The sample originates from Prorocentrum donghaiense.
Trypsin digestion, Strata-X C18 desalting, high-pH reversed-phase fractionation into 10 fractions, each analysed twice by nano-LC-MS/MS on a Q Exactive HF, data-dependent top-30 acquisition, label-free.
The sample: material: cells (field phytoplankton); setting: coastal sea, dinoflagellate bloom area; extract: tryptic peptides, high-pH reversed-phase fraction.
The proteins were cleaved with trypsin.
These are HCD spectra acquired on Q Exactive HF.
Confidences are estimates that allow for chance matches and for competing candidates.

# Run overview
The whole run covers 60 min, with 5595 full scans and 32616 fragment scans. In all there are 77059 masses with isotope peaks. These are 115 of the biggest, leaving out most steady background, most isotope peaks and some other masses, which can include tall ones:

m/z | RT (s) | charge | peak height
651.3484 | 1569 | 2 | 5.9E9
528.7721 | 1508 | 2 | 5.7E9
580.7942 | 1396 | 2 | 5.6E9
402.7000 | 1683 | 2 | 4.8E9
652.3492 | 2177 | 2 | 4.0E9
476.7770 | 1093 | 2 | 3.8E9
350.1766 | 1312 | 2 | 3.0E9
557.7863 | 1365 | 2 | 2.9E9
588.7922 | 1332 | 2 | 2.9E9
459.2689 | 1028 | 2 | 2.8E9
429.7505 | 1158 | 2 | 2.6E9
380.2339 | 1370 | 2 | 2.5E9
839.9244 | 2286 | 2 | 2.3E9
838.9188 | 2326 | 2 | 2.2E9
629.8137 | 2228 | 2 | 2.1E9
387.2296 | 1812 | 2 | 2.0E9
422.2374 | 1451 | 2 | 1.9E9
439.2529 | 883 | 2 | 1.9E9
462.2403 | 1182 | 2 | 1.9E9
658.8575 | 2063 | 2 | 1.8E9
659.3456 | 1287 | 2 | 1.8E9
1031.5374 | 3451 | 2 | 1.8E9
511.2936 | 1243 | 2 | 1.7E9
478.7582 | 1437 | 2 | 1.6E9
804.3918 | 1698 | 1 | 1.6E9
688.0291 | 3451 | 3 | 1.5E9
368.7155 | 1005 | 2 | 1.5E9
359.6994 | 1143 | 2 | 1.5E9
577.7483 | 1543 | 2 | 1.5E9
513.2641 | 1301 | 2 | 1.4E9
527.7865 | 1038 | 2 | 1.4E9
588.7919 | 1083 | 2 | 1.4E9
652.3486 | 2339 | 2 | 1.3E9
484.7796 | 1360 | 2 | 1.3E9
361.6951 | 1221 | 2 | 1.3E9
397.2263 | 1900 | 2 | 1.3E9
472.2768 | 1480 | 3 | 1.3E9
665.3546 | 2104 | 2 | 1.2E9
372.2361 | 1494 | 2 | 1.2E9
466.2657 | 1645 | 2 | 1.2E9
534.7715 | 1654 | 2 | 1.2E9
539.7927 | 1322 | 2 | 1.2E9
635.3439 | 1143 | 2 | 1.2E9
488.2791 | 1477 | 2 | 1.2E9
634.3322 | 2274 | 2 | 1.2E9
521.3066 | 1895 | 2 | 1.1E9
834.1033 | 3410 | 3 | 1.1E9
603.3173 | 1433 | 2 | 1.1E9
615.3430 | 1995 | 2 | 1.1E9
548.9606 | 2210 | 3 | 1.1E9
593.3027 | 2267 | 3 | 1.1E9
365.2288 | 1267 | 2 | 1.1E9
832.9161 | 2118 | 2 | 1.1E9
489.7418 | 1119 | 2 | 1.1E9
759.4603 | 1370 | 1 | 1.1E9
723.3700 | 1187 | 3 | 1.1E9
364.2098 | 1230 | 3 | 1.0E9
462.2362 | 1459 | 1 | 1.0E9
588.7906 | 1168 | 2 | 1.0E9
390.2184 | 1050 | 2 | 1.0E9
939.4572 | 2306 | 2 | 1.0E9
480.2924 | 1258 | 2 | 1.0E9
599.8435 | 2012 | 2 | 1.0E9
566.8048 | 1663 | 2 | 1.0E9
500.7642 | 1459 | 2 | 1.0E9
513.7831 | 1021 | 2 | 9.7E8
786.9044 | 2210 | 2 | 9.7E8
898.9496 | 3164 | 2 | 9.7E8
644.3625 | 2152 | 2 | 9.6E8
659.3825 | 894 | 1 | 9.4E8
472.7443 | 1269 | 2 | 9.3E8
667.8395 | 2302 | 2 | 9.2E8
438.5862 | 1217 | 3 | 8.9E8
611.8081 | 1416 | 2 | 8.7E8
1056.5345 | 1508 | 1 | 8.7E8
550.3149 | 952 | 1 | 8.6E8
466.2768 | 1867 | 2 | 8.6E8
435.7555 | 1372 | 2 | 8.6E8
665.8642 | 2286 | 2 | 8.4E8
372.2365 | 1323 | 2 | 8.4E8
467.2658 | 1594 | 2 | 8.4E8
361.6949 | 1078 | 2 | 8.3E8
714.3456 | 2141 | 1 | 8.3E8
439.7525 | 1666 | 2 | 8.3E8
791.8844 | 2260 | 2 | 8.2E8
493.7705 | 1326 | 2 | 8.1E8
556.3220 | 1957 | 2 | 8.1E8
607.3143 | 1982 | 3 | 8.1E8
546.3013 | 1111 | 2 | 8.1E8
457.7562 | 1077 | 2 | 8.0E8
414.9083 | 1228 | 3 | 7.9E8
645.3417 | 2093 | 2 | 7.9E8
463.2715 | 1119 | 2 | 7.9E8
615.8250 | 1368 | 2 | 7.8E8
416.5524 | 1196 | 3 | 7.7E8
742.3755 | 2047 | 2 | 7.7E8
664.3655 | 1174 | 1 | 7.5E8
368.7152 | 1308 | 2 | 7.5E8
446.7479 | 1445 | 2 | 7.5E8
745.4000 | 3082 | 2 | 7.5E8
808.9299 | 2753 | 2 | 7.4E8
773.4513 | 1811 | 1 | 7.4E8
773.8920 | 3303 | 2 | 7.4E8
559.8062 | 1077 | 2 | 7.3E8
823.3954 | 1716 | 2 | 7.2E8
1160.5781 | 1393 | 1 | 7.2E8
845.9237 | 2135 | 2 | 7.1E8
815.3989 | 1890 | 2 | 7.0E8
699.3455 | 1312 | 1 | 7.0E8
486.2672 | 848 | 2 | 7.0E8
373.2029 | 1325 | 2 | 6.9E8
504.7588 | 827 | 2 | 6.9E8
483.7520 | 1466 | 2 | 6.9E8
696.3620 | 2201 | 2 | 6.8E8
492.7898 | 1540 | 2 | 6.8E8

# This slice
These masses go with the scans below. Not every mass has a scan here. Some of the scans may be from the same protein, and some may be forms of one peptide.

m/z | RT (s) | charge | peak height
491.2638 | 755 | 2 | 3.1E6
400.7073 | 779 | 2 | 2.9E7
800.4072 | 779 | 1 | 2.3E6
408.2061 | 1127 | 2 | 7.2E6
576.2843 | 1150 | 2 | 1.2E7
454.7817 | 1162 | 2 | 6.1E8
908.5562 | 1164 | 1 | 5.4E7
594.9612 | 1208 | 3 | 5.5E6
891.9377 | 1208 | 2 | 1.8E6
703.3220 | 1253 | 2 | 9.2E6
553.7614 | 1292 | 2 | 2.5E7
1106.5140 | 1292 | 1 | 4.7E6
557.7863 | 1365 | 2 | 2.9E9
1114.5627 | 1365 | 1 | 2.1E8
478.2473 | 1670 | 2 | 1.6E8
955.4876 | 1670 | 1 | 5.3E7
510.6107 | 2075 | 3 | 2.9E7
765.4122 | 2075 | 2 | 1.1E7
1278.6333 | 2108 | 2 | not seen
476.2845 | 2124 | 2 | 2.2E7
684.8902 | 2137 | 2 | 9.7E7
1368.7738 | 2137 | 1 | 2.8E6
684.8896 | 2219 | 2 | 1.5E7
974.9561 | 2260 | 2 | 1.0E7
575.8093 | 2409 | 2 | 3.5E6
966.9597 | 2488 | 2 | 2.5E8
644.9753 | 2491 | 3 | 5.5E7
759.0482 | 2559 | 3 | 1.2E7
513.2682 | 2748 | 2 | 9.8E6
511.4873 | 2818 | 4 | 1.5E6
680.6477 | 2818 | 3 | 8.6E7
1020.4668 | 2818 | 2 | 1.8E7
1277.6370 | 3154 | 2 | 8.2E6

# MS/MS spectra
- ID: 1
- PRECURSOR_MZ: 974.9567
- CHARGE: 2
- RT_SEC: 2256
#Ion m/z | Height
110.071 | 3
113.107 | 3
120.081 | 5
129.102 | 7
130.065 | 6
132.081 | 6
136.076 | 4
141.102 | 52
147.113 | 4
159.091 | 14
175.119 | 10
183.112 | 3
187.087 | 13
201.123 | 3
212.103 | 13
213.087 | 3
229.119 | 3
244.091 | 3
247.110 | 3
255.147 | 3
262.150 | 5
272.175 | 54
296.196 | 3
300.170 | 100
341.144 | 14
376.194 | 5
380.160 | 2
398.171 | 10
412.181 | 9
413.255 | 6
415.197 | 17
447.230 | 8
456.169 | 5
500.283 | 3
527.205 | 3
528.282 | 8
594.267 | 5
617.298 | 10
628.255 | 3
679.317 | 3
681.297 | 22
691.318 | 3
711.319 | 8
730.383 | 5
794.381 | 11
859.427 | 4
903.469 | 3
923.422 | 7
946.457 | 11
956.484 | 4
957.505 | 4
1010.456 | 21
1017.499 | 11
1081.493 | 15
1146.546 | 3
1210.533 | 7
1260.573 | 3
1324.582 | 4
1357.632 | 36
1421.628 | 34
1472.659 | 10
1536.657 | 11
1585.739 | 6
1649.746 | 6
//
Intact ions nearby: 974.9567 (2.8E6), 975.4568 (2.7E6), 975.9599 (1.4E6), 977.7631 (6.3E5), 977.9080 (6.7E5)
What each peak is: y1+ at 175.12, y2+ at 262.15, y3+ at 376.19, y4+ at 447.23, y5+ at 594.27, y6+ at 681.30, y7+ at 794.38, y8+ at 923.42, y9+ at 1010.46, y10+ at 1081.49, y11+ at 1210.53, y12+ at 1324.58, y13+ at 1421.63, y13++ at 711.32, y14+ at 1536.66, y15+ at 1649.75, b2+ at 300.17, b3+ at 413.26, b4+ at 528.28, y6-CH4SO+ at 617.30, y7-CH4SO+ at 730.38, y8-CH4SO+ at 859.43, y9-CH4SO+ at 946.46, y10-CH4SO+ at 1017.50, y12-CH4SO+ at 1260.57, y13-CH4SO+ at 1357.63, y13-CH4SO++ at 679.32, y14-CH4SO+ at 1472.66, y15-CH4SO+ at 1585.74, a2+ at 272.18, a4+ at 500.28, IS-H2O internal at 183.11, IS internal at 201.12, PN internal at 212.10, DP internal at 213.09, LD internal at 229.12, NE internal at 244.09, PNE internal at 341.14, PNEA internal at 412.18, WLD internal at 415.20, DPNE internal at 456.17, PNEASE internal at 628.26, imm. W at 159.09
Possible sequences:
1. IWLDPNEASEISM(+15.99)ANSR - 0.99
From: Ribosomal protein L19 (PCOR1329_LOCUS19015, A0ABN9WTP6, Prorocentrum cordatum)

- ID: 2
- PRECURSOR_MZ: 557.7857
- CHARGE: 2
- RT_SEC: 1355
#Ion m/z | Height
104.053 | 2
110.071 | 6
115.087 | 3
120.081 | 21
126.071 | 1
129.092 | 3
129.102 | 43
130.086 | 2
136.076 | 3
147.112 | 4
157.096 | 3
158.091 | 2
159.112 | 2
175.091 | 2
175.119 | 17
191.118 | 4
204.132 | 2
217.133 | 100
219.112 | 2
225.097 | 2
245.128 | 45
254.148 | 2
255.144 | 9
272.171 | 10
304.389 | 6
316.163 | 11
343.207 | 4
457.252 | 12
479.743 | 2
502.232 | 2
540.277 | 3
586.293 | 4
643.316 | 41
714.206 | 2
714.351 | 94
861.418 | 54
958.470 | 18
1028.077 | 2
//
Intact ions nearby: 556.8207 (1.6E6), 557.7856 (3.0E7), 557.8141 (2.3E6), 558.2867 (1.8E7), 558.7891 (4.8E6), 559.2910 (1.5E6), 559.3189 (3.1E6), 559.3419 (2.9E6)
What each peak is: y1+ at 175.12, y2+ at 272.17, y3+ at 343.21, y4+ at 457.25, y5+ at 586.29, y6+ at 643.32, y7+ at 714.35, y8+ at 861.42, y9+ at 958.47, y9++ at 479.74, b2+ at 157.10, b3+ at 254.15, y1-NH3+ at 158.09, y2-NH3+ at 255.14, a2+ at 129.10, FA-CO internal at 191.12, PF-CO internal at 217.13, FA internal at 219.11, PF internal at 245.13, PFA internal at 316.16, PFAGE internal at 502.23, imm. F at 120.08
Possible sequences:
1. GVPFAGENAPR - 0.99
From: PS II complex 12 kDa extrinsic protein (PCOR1329_LOCUS85511, A0ABN9YKF7, Prorocentrum cordatum)

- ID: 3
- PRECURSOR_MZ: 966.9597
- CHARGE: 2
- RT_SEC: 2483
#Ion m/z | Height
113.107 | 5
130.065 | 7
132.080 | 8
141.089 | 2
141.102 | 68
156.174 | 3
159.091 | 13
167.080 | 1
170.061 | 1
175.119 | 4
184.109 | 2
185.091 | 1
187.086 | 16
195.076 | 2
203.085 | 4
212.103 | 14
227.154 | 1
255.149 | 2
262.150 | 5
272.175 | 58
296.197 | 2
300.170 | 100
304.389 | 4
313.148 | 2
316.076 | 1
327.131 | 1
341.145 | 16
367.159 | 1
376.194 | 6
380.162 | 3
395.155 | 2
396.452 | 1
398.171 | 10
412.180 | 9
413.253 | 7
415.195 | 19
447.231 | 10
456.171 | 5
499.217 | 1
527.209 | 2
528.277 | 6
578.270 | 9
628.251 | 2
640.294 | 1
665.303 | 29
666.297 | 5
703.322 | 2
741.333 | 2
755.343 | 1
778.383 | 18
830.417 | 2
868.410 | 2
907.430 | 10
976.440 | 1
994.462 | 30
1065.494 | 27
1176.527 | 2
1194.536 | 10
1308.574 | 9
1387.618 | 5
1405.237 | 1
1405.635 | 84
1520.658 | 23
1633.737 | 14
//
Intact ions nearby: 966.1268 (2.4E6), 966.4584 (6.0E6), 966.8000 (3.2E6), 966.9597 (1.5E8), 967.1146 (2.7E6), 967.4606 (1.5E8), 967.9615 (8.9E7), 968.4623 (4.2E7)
Against scan 1, this peptide measures about 15.99 Da lighter. Shared peaks include scan 1's b2+, b3+, b4+, y1+, y2+, y3+ and y4+. Moved by the same mass: that scan's y5+ to 578.27, y6+ to 665.30, y7+ to 778.38, y8+ to 907.43, y9+ to 994.46.
What each peak is: y1+ at 175.12, y2+ at 262.15, y3+ at 376.19, y4+ at 447.23, y5+ at 578.27, y6+ at 665.30, y7+ at 778.38, y8+ at 907.43, y9+ at 994.46, y10+ at 1065.49, y11+ at 1194.54, y12+ at 1308.57, y13+ at 1405.64, y13++ at 703.32, y14+ at 1520.66, y15+ at 1633.74, b2+ at 300.17, b3+ at 413.25, b4+ at 528.28, b7+ at 868.41, y9-H2O+ at 976.44, y11-H2O+ at 1176.53, y13-H2O+ at 1387.62, a2+ at 272.18, PN-CO internal at 184.11, MA internal at 203.09, PN internal at 212.10, DPN internal at 327.13, PNE internal at 341.15, PNEA internal at 412.18, WLD internal at 415.20, DPNE internal at 456.17, PNEAS internal at 499.22, PNEASE internal at 628.25, imm. W at 159.09
Possible sequences:
1. IWLDPNEASEISMANSR - 0.99
From: Ribosomal protein L19 (PCOR1329_LOCUS19015, A0ABN9WTP6, Prorocentrum cordatum)

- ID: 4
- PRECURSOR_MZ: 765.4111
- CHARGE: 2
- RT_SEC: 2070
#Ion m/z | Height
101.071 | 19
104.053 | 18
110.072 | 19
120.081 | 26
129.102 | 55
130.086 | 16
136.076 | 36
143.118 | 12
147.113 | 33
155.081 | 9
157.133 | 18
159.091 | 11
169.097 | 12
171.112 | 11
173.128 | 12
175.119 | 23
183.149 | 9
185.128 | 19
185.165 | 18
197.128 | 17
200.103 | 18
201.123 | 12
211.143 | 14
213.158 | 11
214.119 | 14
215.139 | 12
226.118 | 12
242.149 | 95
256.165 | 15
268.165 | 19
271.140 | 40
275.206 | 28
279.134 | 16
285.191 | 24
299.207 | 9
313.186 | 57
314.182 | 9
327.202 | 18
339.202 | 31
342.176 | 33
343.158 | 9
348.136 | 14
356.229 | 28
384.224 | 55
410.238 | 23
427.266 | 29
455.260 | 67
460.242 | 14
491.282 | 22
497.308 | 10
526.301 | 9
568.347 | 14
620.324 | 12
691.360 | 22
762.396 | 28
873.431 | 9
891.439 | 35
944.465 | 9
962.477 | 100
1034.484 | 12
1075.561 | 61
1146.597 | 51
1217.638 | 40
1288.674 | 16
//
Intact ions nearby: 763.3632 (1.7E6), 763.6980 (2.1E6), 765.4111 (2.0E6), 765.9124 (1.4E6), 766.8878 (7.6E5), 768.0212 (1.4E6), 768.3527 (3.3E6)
What each peak is: y1+ at 147.11, y2+ at 275.21, y4+ at 491.28, y5+ at 620.32, y6+ at 691.36, y7+ at 762.40, y8+ at 891.44, y9+ at 962.48, y10+ at 1075.56, y11+ at 1146.60, y12+ at 1217.64, y13+ at 1288.67, b3+ at 242.15, b4+ at 313.19, b5+ at 384.22, b6+ at 455.26, b7+ at 568.35, y1-H2O+ at 129.10, y1-NH3+ at 130.09, y8-H2O+ at 873.43, y9-H2O+ at 944.47, a2+ at 101.07, a4+ at 285.19, a5+ at 356.23, a6+ at 427.27, AL-CO internal at 157.13, AL internal at 185.13, AAA internal at 214.12, ALA internal at 256.17, ALAA internal at 327.20, AEAA internal at 343.16
Possible sequences:
1. GALAAAIAEAAETDKK - 0.99
From: Major basic nuclear protein (PCOR1329_LOCUS84242, A0ABN9YB51, Prorocentrum cordatum)

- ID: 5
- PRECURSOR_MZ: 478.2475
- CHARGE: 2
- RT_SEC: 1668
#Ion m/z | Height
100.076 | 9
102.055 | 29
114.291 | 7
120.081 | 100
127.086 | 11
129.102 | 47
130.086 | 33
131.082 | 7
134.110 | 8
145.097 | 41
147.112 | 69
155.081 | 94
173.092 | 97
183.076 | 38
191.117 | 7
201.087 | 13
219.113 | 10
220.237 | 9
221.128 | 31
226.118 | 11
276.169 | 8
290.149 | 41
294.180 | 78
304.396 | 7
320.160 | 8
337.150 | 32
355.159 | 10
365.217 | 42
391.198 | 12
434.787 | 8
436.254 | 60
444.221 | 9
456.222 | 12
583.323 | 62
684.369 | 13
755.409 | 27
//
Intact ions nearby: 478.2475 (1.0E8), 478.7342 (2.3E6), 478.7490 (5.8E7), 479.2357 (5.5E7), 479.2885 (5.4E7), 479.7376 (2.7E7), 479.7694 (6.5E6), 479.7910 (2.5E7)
What each peak is: y1+ at 147.11, y2+ at 294.18, y3+ at 365.22, y4+ at 436.25, y5+ at 583.32, y6+ at 684.37, y7+ at 755.41, b2+ at 201.09, y1-H2O+ at 129.10, y1-NH3+ at 130.09, y2-H2O+ at 276.17, b2-H2O+ at 183.08, b4-H2O+ at 355.16, a1+ at 102.06, a2+ at 173.09, FA-CO internal at 191.12, FA internal at 219.11, FAA internal at 290.15, ATF internal at 320.16, AATF internal at 391.20, imm. F at 120.08
Possible sequences:
1. EAATFAAFK - 0.99
From: Uncharacterized protein (PCOR1329_LOCUS82466, A0ABN9Y4J9, Prorocentrum cordatum)

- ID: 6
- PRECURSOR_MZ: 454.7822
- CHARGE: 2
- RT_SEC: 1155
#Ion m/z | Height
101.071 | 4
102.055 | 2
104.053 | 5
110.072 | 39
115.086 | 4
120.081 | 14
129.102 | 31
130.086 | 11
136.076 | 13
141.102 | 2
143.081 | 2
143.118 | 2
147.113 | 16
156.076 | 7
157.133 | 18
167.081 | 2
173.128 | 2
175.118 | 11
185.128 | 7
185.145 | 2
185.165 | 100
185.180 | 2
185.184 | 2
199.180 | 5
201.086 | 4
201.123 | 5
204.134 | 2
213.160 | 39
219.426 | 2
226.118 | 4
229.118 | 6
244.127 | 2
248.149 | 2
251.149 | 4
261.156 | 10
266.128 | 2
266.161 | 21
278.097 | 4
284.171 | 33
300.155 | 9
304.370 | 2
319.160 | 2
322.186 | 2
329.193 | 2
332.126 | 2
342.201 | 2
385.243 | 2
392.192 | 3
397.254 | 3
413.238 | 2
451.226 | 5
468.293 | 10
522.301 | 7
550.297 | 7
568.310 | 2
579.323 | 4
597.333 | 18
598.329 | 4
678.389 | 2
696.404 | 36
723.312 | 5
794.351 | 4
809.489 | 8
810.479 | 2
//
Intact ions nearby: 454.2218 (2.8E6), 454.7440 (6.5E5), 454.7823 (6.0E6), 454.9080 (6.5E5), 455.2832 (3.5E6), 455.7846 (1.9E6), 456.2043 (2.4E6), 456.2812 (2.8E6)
What each peak is: y1+ at 147.11, y2+ at 284.17, y3+ at 397.25, y4+ at 468.29, y5+ at 597.33, y6+ at 696.40, y7+ at 809.49, b2+ at 213.16, y1-H2O+ at 129.10, y1-NH3+ at 130.09, y2-H2O+ at 266.16, y5-H2O+ at 579.32, y6-H2O+ at 678.39, a2+ at 185.17, AI-CO internal at 157.13, AI internal at 185.13, EA internal at 201.09, VE-CO internal at 201.12, VE internal at 229.12, IH internal at 251.15, VEA internal at 300.16, AIH internal at 322.19, LVE internal at 342.20, LVEA internal at 413.24, EAIH internal at 451.23, imm. E at 102.06, imm. H at 110.07
Possible sequences:
1. VLVEAIHK - 0.99
From: Ribosomal protein L19 (PCOR1329_LOCUS19015, A0ABN9WTP6, Prorocentrum cordatum)

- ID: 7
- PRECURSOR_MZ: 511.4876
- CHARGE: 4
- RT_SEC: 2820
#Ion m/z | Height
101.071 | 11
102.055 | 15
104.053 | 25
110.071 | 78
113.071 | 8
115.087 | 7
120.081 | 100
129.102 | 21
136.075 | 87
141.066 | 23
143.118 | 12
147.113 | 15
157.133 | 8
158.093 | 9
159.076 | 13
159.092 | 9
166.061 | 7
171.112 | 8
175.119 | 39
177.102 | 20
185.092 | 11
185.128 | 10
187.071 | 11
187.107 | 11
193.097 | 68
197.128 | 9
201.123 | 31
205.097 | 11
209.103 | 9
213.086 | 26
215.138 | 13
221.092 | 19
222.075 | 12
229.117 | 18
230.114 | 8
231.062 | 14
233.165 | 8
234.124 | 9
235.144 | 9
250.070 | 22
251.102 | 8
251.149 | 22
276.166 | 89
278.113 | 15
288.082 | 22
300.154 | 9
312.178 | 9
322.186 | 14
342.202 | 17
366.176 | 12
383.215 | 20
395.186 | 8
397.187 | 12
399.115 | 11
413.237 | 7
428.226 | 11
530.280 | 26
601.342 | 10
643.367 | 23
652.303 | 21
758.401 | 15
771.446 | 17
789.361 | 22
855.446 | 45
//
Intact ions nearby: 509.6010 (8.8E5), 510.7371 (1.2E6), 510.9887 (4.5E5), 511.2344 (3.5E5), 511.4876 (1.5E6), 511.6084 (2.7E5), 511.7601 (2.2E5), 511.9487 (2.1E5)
What each peak is: y1+ at 175.12, y2+ at 312.18, y3+ at 383.22, y4+ at 530.28, y5+ at 643.37, y5++ at 322.19, y6+ at 758.40, y7+ at 855.45, y7++ at 428.23, b2+ at 221.09, b3+ at 278.11, y1-NH3+ at 158.09, a2+ at 193.10, GF-CO internal at 177.10, PD-CO internal at 185.09, IT-H2O internal at 197.13, DL-CO internal at 201.12, GF internal at 205.10, AH internal at 209.10, PD internal at 213.09, IT internal at 215.14, DL internal at 229.12, TQ internal at 230.11, DD internal at 231.06, DDG internal at 288.08, imm. Q at 101.07, imm. M at 104.05, imm. H at 110.07, imm. F at 120.08, imm. Y at 136.08
Possible sequences:
1. GYGFITQDDGMPDLFAHR via the M+3 peak - 0.90
2. GYGFITQ(+0.98)DDGMPDLFAHR via the M+2 peak - 0.10
From: CSD domain-containing protein (PCOR1329_LOCUS60737, A0ABN9VSF6, Prorocentrum cordatum)

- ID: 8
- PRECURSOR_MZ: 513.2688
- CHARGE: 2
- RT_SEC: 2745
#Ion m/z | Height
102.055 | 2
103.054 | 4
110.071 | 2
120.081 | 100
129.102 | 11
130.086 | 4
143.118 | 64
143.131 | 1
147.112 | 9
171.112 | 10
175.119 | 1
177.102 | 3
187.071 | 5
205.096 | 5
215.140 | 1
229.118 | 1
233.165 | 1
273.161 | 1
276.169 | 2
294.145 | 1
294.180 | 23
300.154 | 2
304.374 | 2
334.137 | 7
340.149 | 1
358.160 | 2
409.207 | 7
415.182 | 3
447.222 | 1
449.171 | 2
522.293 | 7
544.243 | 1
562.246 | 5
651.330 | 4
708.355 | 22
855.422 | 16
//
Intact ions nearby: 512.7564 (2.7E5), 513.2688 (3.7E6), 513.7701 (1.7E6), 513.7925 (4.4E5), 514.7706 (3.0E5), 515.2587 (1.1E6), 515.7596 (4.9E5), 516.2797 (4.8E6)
What each peak is: y1+ at 147.11, y2+ at 294.18, y3+ at 409.21, y4+ at 522.29, y5+ at 651.33, y6+ at 708.36, y7+ at 855.42, b2+ at 171.11, y1-H2O+ at 129.10, y1-NH3+ at 130.09, y2-H2O+ at 276.17, a2+ at 143.12, FG-CO internal at 177.10, GE internal at 187.07, FG internal at 205.10, LD internal at 229.12, GEL internal at 300.15, FGE internal at 334.14, ELD-H2O internal at 340.15, ELD internal at 358.16, GELD internal at 415.18, LFGE internal at 447.22, imm. E at 102.06, imm. F at 120.08
Possible sequences:
1. GLFGELDFK - 0.99
From: Threonine synthase (PCOR1329_LOCUS5189, A0ABN9PT05, Prorocentrum cordatum)

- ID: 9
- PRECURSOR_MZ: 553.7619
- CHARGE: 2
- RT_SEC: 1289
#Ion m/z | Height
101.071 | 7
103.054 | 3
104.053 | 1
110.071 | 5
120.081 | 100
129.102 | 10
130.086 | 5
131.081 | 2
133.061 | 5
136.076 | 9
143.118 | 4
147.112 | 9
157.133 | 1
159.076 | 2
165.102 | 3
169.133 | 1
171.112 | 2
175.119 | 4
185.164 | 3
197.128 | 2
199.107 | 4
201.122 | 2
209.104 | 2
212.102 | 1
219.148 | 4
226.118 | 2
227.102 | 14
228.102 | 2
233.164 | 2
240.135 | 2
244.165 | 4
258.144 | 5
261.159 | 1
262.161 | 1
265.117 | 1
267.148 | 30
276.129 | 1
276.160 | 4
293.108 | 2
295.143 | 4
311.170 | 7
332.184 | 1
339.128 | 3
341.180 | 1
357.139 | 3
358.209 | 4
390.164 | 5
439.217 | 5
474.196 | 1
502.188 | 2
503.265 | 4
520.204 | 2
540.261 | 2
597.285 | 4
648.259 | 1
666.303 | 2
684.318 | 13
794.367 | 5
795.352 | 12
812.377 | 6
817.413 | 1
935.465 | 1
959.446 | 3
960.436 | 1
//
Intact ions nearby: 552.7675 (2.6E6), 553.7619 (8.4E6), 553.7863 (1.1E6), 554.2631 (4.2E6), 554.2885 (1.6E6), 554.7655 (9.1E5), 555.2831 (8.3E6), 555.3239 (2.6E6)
What each peak is: y1+ at 147.11, y3+ at 439.22, y4+ at 540.26, y5+ at 597.29, y6+ at 684.32, y7+ at 812.38, y8+ at 959.45, b2+ at 295.14, y1-H2O+ at 129.10, y1-NH3+ at 130.09, y2-H2O+ at 258.14, y6-H2O+ at 666.30, y7-H2O+ at 794.37, y7-NH3+ at 795.35, a2+ at 267.15, GT-CO internal at 131.08, GT internal at 159.08, TY internal at 265.12, imm. Q at 101.07, imm. F at 120.08, imm. Y at 136.08
Possible sequences:
1. FFQSGTYEK - 0.99
From: Threonine synthase (PCOR1329_LOCUS5189, A0ABN9PT05, Prorocentrum cordatum)

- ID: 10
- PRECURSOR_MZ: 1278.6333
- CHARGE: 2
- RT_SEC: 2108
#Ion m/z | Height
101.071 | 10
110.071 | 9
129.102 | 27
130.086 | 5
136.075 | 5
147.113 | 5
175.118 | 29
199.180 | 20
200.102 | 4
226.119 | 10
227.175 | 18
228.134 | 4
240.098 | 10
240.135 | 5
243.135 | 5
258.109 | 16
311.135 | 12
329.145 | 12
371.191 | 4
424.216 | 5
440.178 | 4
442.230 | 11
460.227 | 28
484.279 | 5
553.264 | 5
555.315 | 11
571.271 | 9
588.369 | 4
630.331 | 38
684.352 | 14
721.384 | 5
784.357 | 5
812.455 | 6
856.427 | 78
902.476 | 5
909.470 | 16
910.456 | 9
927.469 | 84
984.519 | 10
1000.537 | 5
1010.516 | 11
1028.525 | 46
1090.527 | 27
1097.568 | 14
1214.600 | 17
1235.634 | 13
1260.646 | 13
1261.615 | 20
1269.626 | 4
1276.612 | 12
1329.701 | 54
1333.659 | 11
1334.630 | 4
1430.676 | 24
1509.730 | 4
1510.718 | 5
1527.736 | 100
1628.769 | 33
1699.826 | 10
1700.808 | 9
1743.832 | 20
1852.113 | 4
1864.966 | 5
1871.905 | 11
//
What each peak is: y1+ at 175.12, y4+ at 460.23, y6+ at 630.33, y8+ at 856.43, y10+ at 1090.53, y11+ at 1276.61, y13+ at 1430.68, y14+ at 1527.74, y16+ at 1743.83, y17+ at 1871.91, b2+ at 227.18, b4+ at 484.28, b5+ at 555.32, b6+ at 684.35, b7+ at 812.46, b8+ at 927.47, b9+ at 1028.53, b14+ at 1628.77, b15+ at 1699.83, y14-H2O+ at 1509.73, y14-NH3+ at 1510.72, b8-H2O+ at 909.47, b8-NH3+ at 910.46, b9-H2O+ at 1010.52, a2+ at 199.18, a9+ at 1000.54, precursor-NH3++ at 1269.63, QA internal at 200.10, GIG internal at 228.13, EQ-H2O internal at 240.10, LE internal at 243.14, EQ internal at 258.11, EQA-H2O internal at 311.14, EQA internal at 329.15, LEQ internal at 371.19, LEQA internal at 442.23, imm. Q at 101.07, imm. Y at 136.08
Possible sequences:
1. LLEQAEKDTPPGWYAPEGIGNNR via the M+1 peak - 0.99
From: Uncharacterized protein (PCOR1329_LOCUS12126, A0ABN9QI21, Prorocentrum cordatum)

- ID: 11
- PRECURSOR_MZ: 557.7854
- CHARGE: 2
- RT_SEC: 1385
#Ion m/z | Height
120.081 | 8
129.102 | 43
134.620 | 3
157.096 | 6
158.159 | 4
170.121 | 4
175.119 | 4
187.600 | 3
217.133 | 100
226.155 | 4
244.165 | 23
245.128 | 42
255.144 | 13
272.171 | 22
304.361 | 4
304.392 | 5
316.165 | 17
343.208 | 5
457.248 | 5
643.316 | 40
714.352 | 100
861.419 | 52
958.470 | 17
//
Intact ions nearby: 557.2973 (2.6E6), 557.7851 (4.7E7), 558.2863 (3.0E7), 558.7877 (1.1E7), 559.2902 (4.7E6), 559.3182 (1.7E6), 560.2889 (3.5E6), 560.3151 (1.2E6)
Same precursor as scan 2. The peaks in common include scan 2's y1+, y2+, y3+, y4+, y6+, y7+, y8+ and y9+.
What each peak is: y1+ at 175.12, y2+ at 272.17, y3+ at 343.21, y4+ at 457.25, y6+ at 643.32, y7+ at 714.35, y8+ at 861.42, y9+ at 958.47, b2+ at 157.10, y2-NH3+ at 255.14, a2+ at 129.10, a3+ at 226.16, PF-CO internal at 217.13, PF internal at 245.13, PFA internal at 316.17, imm. F at 120.08
Possible sequences:
1. GVPFAGENAPR - 0.99
From: PS II complex 12 kDa extrinsic protein (PCOR1329_LOCUS85511, A0ABN9YKF7, Prorocentrum cordatum)

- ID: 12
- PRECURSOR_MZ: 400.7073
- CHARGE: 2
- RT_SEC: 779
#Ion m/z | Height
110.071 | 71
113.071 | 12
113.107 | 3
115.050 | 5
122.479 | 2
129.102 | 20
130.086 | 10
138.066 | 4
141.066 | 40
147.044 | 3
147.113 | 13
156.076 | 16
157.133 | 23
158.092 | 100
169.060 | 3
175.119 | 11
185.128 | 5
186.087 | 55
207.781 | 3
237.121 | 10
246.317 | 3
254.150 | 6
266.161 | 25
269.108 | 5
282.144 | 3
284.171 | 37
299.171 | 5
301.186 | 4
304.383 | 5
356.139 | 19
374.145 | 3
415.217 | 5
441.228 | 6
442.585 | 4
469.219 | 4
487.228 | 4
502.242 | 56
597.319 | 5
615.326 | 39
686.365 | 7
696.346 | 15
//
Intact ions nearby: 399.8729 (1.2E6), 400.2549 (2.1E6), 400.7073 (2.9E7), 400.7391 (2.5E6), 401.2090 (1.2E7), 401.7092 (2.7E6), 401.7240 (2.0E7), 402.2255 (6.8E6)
What each peak is: y1+ at 147.11, y2+ at 284.17, y4+ at 502.24, y5+ at 615.33, y6+ at 686.37, b2+ at 186.09, b3+ at 299.17, y1-H2O+ at 129.10, y1-NH3+ at 130.09, y2-H2O+ at 266.16, y5-H2O+ at 597.32, b2-NH3+ at 169.06, b3-NH3+ at 282.14, a2+ at 158.09, AI-CO internal at 157.13, AI internal at 185.13, MH internal at 269.11, SMH internal at 356.14, ISMH internal at 469.22, imm. H at 110.07
Possible sequences:
1. NAISMHK - 0.99
From: Uncharacterized protein (PCOR1329_LOCUS52807, A0ABN9V283, Prorocentrum cordatum)

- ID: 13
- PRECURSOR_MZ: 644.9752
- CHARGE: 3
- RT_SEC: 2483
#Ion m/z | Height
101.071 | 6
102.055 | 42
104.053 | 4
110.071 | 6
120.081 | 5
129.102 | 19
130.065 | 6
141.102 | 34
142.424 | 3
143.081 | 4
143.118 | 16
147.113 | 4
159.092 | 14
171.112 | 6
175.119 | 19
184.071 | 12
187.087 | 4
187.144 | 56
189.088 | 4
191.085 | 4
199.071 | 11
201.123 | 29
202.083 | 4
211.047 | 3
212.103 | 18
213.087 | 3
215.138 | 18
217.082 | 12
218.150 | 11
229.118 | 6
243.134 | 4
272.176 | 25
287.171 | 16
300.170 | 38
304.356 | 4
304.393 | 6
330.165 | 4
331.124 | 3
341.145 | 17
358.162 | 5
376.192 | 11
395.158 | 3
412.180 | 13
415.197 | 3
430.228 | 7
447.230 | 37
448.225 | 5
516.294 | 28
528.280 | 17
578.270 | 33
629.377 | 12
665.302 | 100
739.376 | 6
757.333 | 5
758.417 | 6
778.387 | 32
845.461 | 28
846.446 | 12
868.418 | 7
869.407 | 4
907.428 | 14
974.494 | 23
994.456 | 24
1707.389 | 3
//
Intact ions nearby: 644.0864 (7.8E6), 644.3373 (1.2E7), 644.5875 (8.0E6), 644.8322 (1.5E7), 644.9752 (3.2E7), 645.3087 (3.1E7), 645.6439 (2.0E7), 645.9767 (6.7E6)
The same neutral mass as scan 3, in a different charge state and at about the same time. Shared peaks include that scan's y1+, y3+, y4+, y5+, y6+, y7+, y8+ and y9+.
What each peak is: y1+ at 175.12, y3+ at 376.19, y4+ at 447.23, y5+ at 578.27, y6+ at 665.30, y7+ at 778.39, y8+ at 907.43, y9+ at 994.46, b2+ at 300.17, b4+ at 528.28, b6+ at 739.38, b7+ at 868.42, a2+ at 272.18, SE-CO internal at 189.09, SE-H2O internal at 199.07, IS internal at 201.12, PN internal at 212.10, DP internal at 213.09, EI-CO internal at 215.14, SE internal at 217.08, LD internal at 229.12, EI internal at 243.13, SEI internal at 330.17, PNE internal at 341.15, PNEA internal at 412.18, WLD internal at 415.20, imm. E at 102.06, imm. M at 104.05, imm. W at 159.09
Possible sequences:
1. IWLDPNEASEISMANSR - 0.99
From: Ribosomal protein L19 (PCOR1329_LOCUS19015, A0ABN9WTP6, Prorocentrum cordatum)
Probably co-isolated: GSGLESELPMLR/2 at m/z 644.83, with b3+ at 202.08, y4+ at 516.29, y5+ at 629.38, y6+ at 758.42, y8+ at 974.49

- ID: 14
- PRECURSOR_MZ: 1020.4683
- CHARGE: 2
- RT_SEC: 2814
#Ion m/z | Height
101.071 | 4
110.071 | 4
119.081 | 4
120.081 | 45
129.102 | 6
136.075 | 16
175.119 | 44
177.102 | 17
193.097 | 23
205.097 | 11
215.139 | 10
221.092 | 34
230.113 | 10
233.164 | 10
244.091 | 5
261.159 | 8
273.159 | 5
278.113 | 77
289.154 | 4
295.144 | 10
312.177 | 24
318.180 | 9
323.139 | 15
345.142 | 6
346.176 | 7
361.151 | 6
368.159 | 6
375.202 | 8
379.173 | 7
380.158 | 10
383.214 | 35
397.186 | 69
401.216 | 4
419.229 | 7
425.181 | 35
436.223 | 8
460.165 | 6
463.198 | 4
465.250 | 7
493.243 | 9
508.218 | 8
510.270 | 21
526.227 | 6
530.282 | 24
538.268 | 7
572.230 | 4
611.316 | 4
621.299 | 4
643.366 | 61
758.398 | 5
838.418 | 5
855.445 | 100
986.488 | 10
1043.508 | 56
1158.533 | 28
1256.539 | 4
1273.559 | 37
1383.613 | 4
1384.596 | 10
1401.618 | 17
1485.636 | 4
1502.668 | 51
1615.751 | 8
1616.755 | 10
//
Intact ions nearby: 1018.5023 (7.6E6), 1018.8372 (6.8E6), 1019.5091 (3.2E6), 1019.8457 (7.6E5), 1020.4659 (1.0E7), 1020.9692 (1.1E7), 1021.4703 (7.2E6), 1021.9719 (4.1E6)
What each peak is: y1+ at 175.12, y2+ at 312.18, y3+ at 383.21, y4+ at 530.28, y5+ at 643.37, y6+ at 758.40, y7+ at 855.45, y8+ at 986.49, y9+ at 1043.51, y10+ at 1158.53, y11+ at 1273.56, y12+ at 1401.62, y13+ at 1502.67, y14+ at 1615.75, b2+ at 221.09, b3+ at 278.11, b4+ at 425.18, b5+ at 538.27, y7-NH3+ at 838.42, y11-NH3+ at 1256.54, y12-H2O+ at 1383.61, y12-NH3+ at 1384.60, y13-NH3+ at 1485.64, b6-H2O+ at 621.30, a2+ at 193.10, a4+ at 397.19, a5+ at 510.27, GF-CO internal at 177.10, GF internal at 205.10, IT internal at 215.14, TQ internal at 230.11, FI-CO internal at 233.16, QD internal at 244.09, FI internal at 261.16, GFI internal at 318.18, TQD internal at 345.14, YGF internal at 368.16, GFIT internal at 419.23, TQDD internal at 460.17, imm. Q at 101.07, imm. H at 110.07, imm. F at 120.08, imm. Y at 136.08, y14+ isotope at 1616.76
Possible sequences:
1. GYGFITQDDGMPDLFAHR - 0.99
From: CSD domain-containing protein (PCOR1329_LOCUS60737, A0ABN9VSF6, Prorocentrum cordatum)

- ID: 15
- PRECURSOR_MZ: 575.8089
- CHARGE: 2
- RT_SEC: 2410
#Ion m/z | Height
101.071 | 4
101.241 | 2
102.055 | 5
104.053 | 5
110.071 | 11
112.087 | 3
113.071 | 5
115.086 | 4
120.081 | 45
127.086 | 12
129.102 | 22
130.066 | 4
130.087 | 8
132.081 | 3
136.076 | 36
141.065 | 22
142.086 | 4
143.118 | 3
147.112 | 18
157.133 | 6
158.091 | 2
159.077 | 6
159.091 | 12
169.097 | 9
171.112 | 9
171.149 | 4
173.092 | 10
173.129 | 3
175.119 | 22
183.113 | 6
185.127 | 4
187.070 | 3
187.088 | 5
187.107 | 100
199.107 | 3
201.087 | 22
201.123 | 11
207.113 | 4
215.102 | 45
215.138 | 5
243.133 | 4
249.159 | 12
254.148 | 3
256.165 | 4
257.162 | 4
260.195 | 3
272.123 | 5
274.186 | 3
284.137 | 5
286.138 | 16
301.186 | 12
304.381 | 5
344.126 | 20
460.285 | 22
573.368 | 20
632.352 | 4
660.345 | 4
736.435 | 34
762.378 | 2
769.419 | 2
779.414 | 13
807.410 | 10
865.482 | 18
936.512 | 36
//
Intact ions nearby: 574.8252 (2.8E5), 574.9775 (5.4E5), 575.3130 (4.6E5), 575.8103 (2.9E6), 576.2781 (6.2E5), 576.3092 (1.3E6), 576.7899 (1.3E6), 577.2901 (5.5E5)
What each peak is: y1+ at 175.12, y2+ at 274.19, y4+ at 460.29, y5+ at 573.37, y6+ at 736.44, y7+ at 865.48, y8+ at 936.51, b2+ at 215.10, b3+ at 286.14, y1-NH3+ at 158.09, y2-NH3+ at 257.16, a2+ at 187.11, VA-CO internal at 143.12, VA internal at 171.11, AE-CO internal at 173.09, LS-CO internal at 173.13, LS-H2O internal at 183.11, AE internal at 201.09, LS internal at 201.12, imm. E at 102.06, imm. R-NH3 at 112.09, imm. Y at 136.08
Possible sequences:
1. DVAEYLSVVR - 0.99
From: Protein-serine/threonine kinase (PCOR1329_LOCUS9387, A0ABN9QAM1, Prorocentrum cordatum)

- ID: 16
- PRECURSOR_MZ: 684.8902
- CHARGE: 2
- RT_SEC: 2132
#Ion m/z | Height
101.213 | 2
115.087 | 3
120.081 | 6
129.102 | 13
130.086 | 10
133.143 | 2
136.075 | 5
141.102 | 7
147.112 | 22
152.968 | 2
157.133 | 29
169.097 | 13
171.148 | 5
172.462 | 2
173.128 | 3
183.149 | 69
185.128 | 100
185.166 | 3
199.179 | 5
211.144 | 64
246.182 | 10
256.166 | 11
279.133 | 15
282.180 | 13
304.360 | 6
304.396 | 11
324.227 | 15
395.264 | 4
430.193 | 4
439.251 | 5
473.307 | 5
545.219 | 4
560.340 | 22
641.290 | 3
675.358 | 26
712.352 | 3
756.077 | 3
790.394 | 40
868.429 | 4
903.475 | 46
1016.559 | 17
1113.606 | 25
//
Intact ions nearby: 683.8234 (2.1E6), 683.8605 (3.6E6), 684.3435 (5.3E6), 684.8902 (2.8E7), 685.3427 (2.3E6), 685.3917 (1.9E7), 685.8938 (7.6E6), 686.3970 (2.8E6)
What each peak is: y1+ at 147.11, y2+ at 246.18, y4+ at 473.31, y5+ at 560.34, y7+ at 790.39, y8+ at 903.48, y9+ at 1016.56, y10+ at 1113.61, b2+ at 185.13, b3+ at 256.17, y1-H2O+ at 129.10, y1-NH3+ at 130.09, a2+ at 157.13, AP-CO internal at 141.10, AP internal at 169.10, PL-CO internal at 183.15, PL internal at 211.14, APL internal at 282.18, PLI internal at 324.23, APLI internal at 395.26, N(+0.98)SNL internal at 430.19, PLID internal at 439.25
Possible sequences:
1. IAAPLIDN(+0.98)SNLVK - 0.99
From: a variant or close relative of PS II complex 12 kDa extrinsic protein (PCOR1329_LOCUS85511, A0ABN9YKF7, Prorocentrum cordatum)

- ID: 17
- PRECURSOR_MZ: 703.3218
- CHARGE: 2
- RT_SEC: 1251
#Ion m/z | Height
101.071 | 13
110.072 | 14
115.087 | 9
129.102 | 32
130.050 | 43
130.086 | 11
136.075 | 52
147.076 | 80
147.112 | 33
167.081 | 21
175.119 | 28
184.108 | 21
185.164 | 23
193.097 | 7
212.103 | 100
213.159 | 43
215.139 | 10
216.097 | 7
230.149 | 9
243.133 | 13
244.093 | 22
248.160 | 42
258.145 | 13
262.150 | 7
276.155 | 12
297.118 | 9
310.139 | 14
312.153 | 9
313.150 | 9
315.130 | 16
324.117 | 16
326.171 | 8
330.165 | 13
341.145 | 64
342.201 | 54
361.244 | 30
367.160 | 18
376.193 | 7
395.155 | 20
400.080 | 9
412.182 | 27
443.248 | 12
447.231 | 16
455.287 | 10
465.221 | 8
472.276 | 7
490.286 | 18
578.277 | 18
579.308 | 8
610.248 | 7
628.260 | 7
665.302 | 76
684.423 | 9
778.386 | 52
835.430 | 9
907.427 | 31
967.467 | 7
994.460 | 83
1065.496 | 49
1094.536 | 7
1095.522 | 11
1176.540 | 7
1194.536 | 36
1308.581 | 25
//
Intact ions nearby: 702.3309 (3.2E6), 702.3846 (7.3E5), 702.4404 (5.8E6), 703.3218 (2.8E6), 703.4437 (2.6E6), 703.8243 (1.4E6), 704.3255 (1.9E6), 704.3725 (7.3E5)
Compared with scan 13, this peptide measures about 527.27 Da lighter. The peaks in common include scan 13's y1+, y3+, y4+, y6+, y7+, y8+ and y9+. Moved by the same mass: that scan's b6+ to 212.10 (b2+ here), b7+ to 341.15 (b3+ here).
What each peak is: y1+ at 175.12, y2+ at 262.15, y3+ at 376.19, y4+ at 447.23, y6+ at 665.30, y7+ at 778.39, y8+ at 907.43, y9+ at 994.46, y10+ at 1065.50, y11+ at 1194.54, y12+ at 1308.58, b2+ at 212.10, b3+ at 341.15, b4+ at 412.18, b6+ at 628.26, y11-H2O+ at 1176.54, b3-NH3+ at 324.12, b4-NH3+ at 395.16, b6-H2O+ at 610.25, a2+ at 184.11, a3+ at 313.15, EI-CO internal at 215.14, NE-CO internal at 216.10, EI internal at 243.13, NE internal at 244.09, NEA-H2O internal at 297.12, SEI-H2O internal at 312.15, NEA internal at 315.13, SEI internal at 330.17
Possible sequences:
1. PNEASEISMANSR - 0.99
From: Ribosomal protein L19 (PCOR1329_LOCUS19015, A0ABN9WTP6, Prorocentrum cordatum)

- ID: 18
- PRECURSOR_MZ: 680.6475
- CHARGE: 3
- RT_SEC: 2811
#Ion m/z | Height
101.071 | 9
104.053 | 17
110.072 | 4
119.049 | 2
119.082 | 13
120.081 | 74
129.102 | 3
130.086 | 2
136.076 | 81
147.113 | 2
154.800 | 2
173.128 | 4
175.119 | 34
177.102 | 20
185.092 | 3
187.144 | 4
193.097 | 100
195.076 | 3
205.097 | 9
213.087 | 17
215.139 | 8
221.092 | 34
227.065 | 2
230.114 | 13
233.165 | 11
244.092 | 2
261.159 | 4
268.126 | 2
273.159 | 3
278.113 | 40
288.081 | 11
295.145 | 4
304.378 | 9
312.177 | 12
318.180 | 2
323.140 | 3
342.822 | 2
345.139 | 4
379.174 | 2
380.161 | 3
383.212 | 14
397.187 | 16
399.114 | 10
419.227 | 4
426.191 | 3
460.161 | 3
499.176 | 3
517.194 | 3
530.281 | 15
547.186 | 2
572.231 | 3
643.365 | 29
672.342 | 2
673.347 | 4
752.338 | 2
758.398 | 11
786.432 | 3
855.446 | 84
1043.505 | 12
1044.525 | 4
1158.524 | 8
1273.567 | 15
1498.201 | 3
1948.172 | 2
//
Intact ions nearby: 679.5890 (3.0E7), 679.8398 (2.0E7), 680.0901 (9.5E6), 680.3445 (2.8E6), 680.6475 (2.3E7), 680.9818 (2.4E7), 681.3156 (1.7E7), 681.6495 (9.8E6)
Same neutral mass as scan 14, at another charge and at about the same time. The peaks in common include that scan's y3+, y4+, y5+, y6+, y7+, y9+, y10+ and y11+.
What each peak is: y1+ at 175.12, y2+ at 312.18, y3+ at 383.21, y4+ at 530.28, y5+ at 643.37, y6+ at 758.40, y7+ at 855.45, y9+ at 1043.51, y10+ at 1158.52, y11+ at 1273.57, b2+ at 221.09, b3+ at 278.11, a2+ at 193.10, GF-CO internal at 177.10, PD-CO internal at 185.09, IT-CO internal at 187.14, GF internal at 205.10, PD internal at 213.09, IT internal at 215.14, TQ internal at 230.11, FI-CO internal at 233.17, QD internal at 244.09, FI internal at 261.16, DDG internal at 288.08, GFI internal at 318.18, TQD internal at 345.14, GFIT internal at 419.23, imm. Q at 101.07, imm. M at 104.05, imm. H at 110.07, imm. F at 120.08, imm. Y at 136.08
Possible sequences:
1. GYGFITQDDGMPDLFAHR - 0.99
From: CSD domain-containing protein (PCOR1329_LOCUS60737, A0ABN9VSF6, Prorocentrum cordatum)

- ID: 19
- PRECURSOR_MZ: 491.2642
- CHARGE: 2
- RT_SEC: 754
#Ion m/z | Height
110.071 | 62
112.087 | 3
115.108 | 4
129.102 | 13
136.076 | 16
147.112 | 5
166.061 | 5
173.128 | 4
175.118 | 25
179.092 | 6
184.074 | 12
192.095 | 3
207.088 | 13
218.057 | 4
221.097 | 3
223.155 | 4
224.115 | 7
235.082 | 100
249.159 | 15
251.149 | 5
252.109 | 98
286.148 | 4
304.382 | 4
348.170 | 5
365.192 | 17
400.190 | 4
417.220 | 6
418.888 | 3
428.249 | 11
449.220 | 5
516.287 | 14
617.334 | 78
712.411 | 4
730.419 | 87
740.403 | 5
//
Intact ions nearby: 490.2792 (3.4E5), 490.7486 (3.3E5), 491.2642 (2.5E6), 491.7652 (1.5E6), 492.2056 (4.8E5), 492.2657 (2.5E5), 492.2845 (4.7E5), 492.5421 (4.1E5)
What each peak is: y1+ at 175.12, y3+ at 417.22, y4+ at 516.29, y5+ at 617.33, y6+ at 730.42, b2+ at 252.11, b3+ at 365.19, y2-NH3+ at 286.15, y3-NH3+ at 400.19, y6-H2O+ at 712.41, b2-NH3+ at 235.08, a2+ at 224.12, HL-CO internal at 223.16, HL internal at 251.15, LTVN internal at 428.25, imm. H at 110.07, imm. R-NH3 at 112.09
Possible sequences:
1. NHLTVNQR - 0.99
From: Rubisco LSMT substrate-binding domain-containing protein (PCOR1329_LOCUS13215, A0ABN9QQH0, Prorocentrum cordatum)

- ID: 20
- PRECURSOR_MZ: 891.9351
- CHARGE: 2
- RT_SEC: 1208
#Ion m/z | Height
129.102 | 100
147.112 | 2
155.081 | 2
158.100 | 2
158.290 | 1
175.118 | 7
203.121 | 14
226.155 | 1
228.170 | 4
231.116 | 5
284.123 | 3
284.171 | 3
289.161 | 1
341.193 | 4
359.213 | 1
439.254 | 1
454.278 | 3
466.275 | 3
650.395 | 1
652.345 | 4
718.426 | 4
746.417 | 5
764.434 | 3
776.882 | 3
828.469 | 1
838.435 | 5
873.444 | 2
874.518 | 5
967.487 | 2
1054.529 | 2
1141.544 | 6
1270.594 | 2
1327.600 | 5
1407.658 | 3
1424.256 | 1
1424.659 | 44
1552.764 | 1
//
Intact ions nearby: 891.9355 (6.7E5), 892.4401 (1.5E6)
What each peak is: y1+ at 175.12, y2+ at 289.16, y5+ at 652.35, y7+ at 838.44, y8+ at 967.49, y9+ at 1054.53, y10+ at 1141.54, y11+ at 1270.59, y12+ at 1327.60, y13+ at 1424.66, y14+ at 1552.76, y14++ at 776.88, b2+ at 231.12, b3+ at 359.21, y13-NH3+ at 1407.66, a2+ at 203.12, PG internal at 155.08, KP internal at 226.16, VK internal at 228.17, PGE internal at 284.12
Possible sequences:
1. MVKPGESSESVTYVNR - 0.99
From: Uncharacterized protein (PCOR1329_LOCUS29062, A0ABN9SGY7, Prorocentrum cordatum)

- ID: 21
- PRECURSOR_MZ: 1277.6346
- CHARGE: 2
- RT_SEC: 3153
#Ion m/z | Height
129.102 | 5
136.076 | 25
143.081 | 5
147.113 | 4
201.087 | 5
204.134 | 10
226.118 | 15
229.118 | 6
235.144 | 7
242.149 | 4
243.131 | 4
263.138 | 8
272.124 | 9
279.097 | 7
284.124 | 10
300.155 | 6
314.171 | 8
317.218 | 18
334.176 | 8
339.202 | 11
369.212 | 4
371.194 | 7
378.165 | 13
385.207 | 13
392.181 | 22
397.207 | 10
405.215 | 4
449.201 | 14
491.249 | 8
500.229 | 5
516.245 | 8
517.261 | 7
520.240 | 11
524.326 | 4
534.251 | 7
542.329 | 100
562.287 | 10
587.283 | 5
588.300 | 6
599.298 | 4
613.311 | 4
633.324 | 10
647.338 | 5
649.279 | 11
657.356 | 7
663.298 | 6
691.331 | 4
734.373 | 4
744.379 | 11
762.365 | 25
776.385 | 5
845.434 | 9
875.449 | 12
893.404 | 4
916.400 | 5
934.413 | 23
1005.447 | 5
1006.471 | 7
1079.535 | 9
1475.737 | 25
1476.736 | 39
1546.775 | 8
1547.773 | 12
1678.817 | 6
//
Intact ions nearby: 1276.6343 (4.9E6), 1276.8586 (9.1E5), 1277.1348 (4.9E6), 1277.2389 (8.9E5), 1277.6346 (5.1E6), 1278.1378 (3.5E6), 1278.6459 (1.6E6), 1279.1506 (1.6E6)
What each peak is: y1+ at 147.11, y2+ at 204.13, y3+ at 317.22, y5+ at 542.33, y6+ at 657.36, y8+ at 845.43, y10+ at 1079.54, y14+ at 1475.74, y15+ at 1546.78, b2+ at 229.12, b3+ at 392.18, b4+ at 491.25, b5+ at 562.29, b6+ at 633.32, b7+ at 762.37, b8+ at 875.45, y1-H2O+ at 129.10, a7+ at 734.37, AA internal at 143.08, AE internal at 201.09, PQ internal at 226.12, YV-CO internal at 235.14, QL internal at 242.15, EL internal at 243.13, YV internal at 263.14, AAE internal at 272.12, DY internal at 279.10, PGE internal at 284.12, GEI internal at 300.16, AEL internal at 314.17, YVA internal at 334.18, PQL internal at 339.20, VAAE internal at 371.19, DYV internal at 378.17, AAEL internal at 385.21, PGEI internal at 397.21, YVAA internal at 405.22, DYVA internal at 449.20, imm. Y at 136.08, y14+ isotope at 1476.74, y15+ isotope at 1547.77
Possible sequences:
1. LDYVAAELMAPGEISFTSDPQLGK via the M+2 peak - 0.99
From: Uncharacterized protein (PCOR1329_LOCUS34936, A0ABN9T368, Prorocentrum cordatum)

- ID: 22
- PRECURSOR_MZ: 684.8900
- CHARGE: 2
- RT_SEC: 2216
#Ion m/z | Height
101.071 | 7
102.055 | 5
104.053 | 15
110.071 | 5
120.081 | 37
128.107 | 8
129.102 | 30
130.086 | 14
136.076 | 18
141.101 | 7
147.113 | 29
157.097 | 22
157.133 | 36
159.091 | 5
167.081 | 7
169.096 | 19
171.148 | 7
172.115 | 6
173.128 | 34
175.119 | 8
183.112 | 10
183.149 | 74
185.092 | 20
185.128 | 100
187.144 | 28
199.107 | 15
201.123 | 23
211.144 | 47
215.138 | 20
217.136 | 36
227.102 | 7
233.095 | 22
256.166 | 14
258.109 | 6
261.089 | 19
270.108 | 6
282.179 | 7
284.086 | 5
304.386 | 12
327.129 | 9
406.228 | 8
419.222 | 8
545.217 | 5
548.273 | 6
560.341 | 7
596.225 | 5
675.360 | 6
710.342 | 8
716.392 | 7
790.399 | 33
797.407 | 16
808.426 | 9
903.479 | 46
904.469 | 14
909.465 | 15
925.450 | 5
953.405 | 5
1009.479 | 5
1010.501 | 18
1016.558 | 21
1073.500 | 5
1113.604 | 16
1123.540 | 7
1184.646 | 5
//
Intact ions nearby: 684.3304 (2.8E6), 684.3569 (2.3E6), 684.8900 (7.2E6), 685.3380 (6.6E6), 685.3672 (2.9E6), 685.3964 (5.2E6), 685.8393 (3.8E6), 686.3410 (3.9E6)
The same precursor as scan 16. Recurring here: scan 16's b2+, b3+, y1+, y5+, y7+, y8+, y9+ and y10+.
What each peak is: y1+ at 147.11, y5+ at 560.34, y6+ at 675.36, y7+ at 790.40, y8+ at 903.48, y9+ at 1016.56, y10+ at 1113.60, y11+ at 1184.65, b2+ at 185.13, b3+ at 256.17, b10+ at 1010.50, y1-H2O+ at 129.10, y1-NH3+ at 130.09, a2+ at 157.13, APL internal at 282.18
Possible sequences:
1. IAAPLIDN(+0.98)SNLVK - 0.95
From: a variant or close relative of PS II complex 12 kDa extrinsic protein (PCOR1329_LOCUS85511, A0ABN9YKF7, Prorocentrum cordatum)

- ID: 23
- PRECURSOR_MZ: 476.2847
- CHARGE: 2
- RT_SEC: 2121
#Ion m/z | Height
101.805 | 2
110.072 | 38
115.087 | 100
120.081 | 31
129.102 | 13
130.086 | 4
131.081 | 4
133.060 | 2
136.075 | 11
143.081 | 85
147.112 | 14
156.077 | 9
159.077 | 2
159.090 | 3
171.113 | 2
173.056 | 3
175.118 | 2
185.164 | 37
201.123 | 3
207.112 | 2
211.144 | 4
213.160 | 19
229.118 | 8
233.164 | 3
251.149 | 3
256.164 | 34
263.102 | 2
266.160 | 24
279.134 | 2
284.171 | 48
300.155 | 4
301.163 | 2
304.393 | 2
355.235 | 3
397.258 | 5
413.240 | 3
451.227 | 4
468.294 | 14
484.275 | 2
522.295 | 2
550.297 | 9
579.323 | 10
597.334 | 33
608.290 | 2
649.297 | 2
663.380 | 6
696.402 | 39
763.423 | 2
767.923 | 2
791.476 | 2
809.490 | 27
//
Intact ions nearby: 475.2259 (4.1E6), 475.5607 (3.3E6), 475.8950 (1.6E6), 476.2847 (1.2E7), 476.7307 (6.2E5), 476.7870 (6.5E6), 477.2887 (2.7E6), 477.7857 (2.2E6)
Against scan 6, this peptide measures about 43.00 Da heavier. Recurring here: that scan's y1+, y2+, y3+, y4+, y5+, y6+ and y7+. Moved by the same mass: that scan's b2+ to 256.16.
What each peak is: y1+ at 147.11, y2+ at 284.17, y3+ at 397.26, y4+ at 468.29, y5+ at 597.33, y6+ at 696.40, y7+ at 809.49, b1+ at 143.08, b2+ at 256.16, b3+ at 355.24, b4+ at 484.28, y1-H2O+ at 129.10, y1-NH3+ at 130.09, y2-H2O+ at 266.16, y5-H2O+ at 579.32, y7-H2O+ at 791.48, a1+ at 115.09, LV-CO internal at 185.16, VE-CO internal at 201.12, LV internal at 213.16, VE internal at 229.12, IH internal at 251.15, VEA internal at 300.16, LVEA internal at 413.24, EAIH internal at 451.23, imm. H at 110.07
Possible sequences:
1. (+43.01)-VLVEAIHK - 0.90
From: Ribosomal protein L19 (PCOR1329_LOCUS19015, A0ABN9WTP6, Prorocentrum cordatum)

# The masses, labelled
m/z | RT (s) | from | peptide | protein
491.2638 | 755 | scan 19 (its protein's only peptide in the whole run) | NHLTVNQR | Rubisco LSMT substrate-binding domain-containing protein (A0ABN9QQH0) (rests on one peptide)
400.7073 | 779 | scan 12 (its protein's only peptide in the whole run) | NAISMHK | Uncharacterized protein (A0ABN9V283) (rests on one peptide)
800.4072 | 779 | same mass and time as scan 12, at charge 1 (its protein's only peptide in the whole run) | NAISMHK | Uncharacterized protein (A0ABN9V283) (rests on one peptide)
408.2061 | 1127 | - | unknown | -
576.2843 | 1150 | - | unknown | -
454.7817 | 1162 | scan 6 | VLVEAIHK | Ribosomal protein L19 (A0ABN9WTP6)
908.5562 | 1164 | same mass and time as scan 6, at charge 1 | VLVEAIHK | Ribosomal protein L19 (A0ABN9WTP6)
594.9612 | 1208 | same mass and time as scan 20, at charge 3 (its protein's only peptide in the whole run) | MVKPGESSESVTYVNR | Uncharacterized protein (A0ABN9SGY7) (rests on one peptide)
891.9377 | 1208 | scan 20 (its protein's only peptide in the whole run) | MVKPGESSESVTYVNR | Uncharacterized protein (A0ABN9SGY7) (rests on one peptide)
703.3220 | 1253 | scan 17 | PNEASEISMANSR | Ribosomal protein L19 (A0ABN9WTP6)
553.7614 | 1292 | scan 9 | FFQSGTYEK | Threonine synthase (A0ABN9PT05)
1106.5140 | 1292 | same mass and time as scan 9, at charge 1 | FFQSGTYEK | Threonine synthase (A0ABN9PT05)
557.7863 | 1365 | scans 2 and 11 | GVPFAGENAPR | PS II complex 12 kDa extrinsic protein (A0ABN9YKF7)
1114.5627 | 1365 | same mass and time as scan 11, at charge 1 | GVPFAGENAPR | PS II complex 12 kDa extrinsic protein (A0ABN9YKF7)
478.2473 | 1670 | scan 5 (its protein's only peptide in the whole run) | EAATFAAFK | Uncharacterized protein (A0ABN9Y4J9) (rests on one peptide)
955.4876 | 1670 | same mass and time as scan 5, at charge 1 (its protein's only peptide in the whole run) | EAATFAAFK | Uncharacterized protein (A0ABN9Y4J9) (rests on one peptide)
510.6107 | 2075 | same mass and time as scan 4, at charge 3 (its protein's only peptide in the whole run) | GALAAAIAEAAETDKK | Major basic nuclear protein (A0ABN9YB51) (rests on one peptide)
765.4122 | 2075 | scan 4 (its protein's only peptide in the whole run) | GALAAAIAEAAETDKK | Major basic nuclear protein (A0ABN9YB51) (rests on one peptide)
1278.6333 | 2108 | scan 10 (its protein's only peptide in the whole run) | LLEQAEKDTPPGWYAPEGIGNNR via the M+1 peak | Uncharacterized protein (A0ABN9QI21) (rests on one peptide)
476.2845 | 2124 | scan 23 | (+43.01)-VLVEAIHK | Ribosomal protein L19 (A0ABN9WTP6)
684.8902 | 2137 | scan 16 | IAAPLIDN(+0.98)SNLVK | a variant or close relative of PS II complex 12 kDa extrinsic protein (A0ABN9YKF7)
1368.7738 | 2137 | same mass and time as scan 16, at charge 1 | IAAPLIDN(+0.98)SNLVK | a variant or close relative of PS II complex 12 kDa extrinsic protein (A0ABN9YKF7)
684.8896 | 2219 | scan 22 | IAAPLIDN(+0.98)SNLVK | a variant or close relative of PS II complex 12 kDa extrinsic protein (A0ABN9YKF7)
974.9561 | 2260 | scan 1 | IWLDPNEASEISM(+15.99)ANSR | Ribosomal protein L19 (A0ABN9WTP6)
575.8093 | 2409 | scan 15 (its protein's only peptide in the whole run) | DVAEYLSVVR | Protein-serine/threonine kinase (A0ABN9QAM1) (rests on one peptide)
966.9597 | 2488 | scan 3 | IWLDPNEASEISMANSR | Ribosomal protein L19 (A0ABN9WTP6)
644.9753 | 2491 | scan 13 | IWLDPNEASEISMANSR | Ribosomal protein L19 (A0ABN9WTP6)
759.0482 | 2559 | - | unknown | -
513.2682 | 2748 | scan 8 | GLFGELDFK | Threonine synthase (A0ABN9PT05)
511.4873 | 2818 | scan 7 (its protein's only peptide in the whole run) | GYGFITQDDGMPDLFAHR via the M+3 peak | CSD domain-containing protein (A0ABN9VSF6) (rests on one peptide)
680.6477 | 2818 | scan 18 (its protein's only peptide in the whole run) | GYGFITQDDGMPDLFAHR | CSD domain-containing protein (A0ABN9VSF6) (rests on one peptide)
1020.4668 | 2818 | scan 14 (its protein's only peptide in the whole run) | GYGFITQDDGMPDLFAHR | CSD domain-containing protein (A0ABN9VSF6) (rests on one peptide)
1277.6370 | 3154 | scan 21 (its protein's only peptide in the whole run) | LDYVAAELMAPGEISFTSDPQLGK via the M+2 peak | Uncharacterized protein (A0ABN9T368) (rests on one peptide)

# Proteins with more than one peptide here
- Scans 1, 3, 6, 13, 17 and 23: 3 peptides of Ribosomal protein L19 (PCOR1329_LOCUS19015, A0ABN9WTP6, Prorocentrum cordatum). These scans cover residues 21-37 and 136-143 of its 186 residues.
- Scans 2, 11, 16 and 22: 2 peptides of PS II complex 12 kDa extrinsic protein (PCOR1329_LOCUS85511, A0ABN9YKF7, Prorocentrum cordatum) or of its close relatives.
- Scans 8 and 9: 2 peptides of Threonine synthase (PCOR1329_LOCUS5189, A0ABN9PT05, Prorocentrum cordatum). These scans cover residues 52-60 and 139-147 of its 521 residues.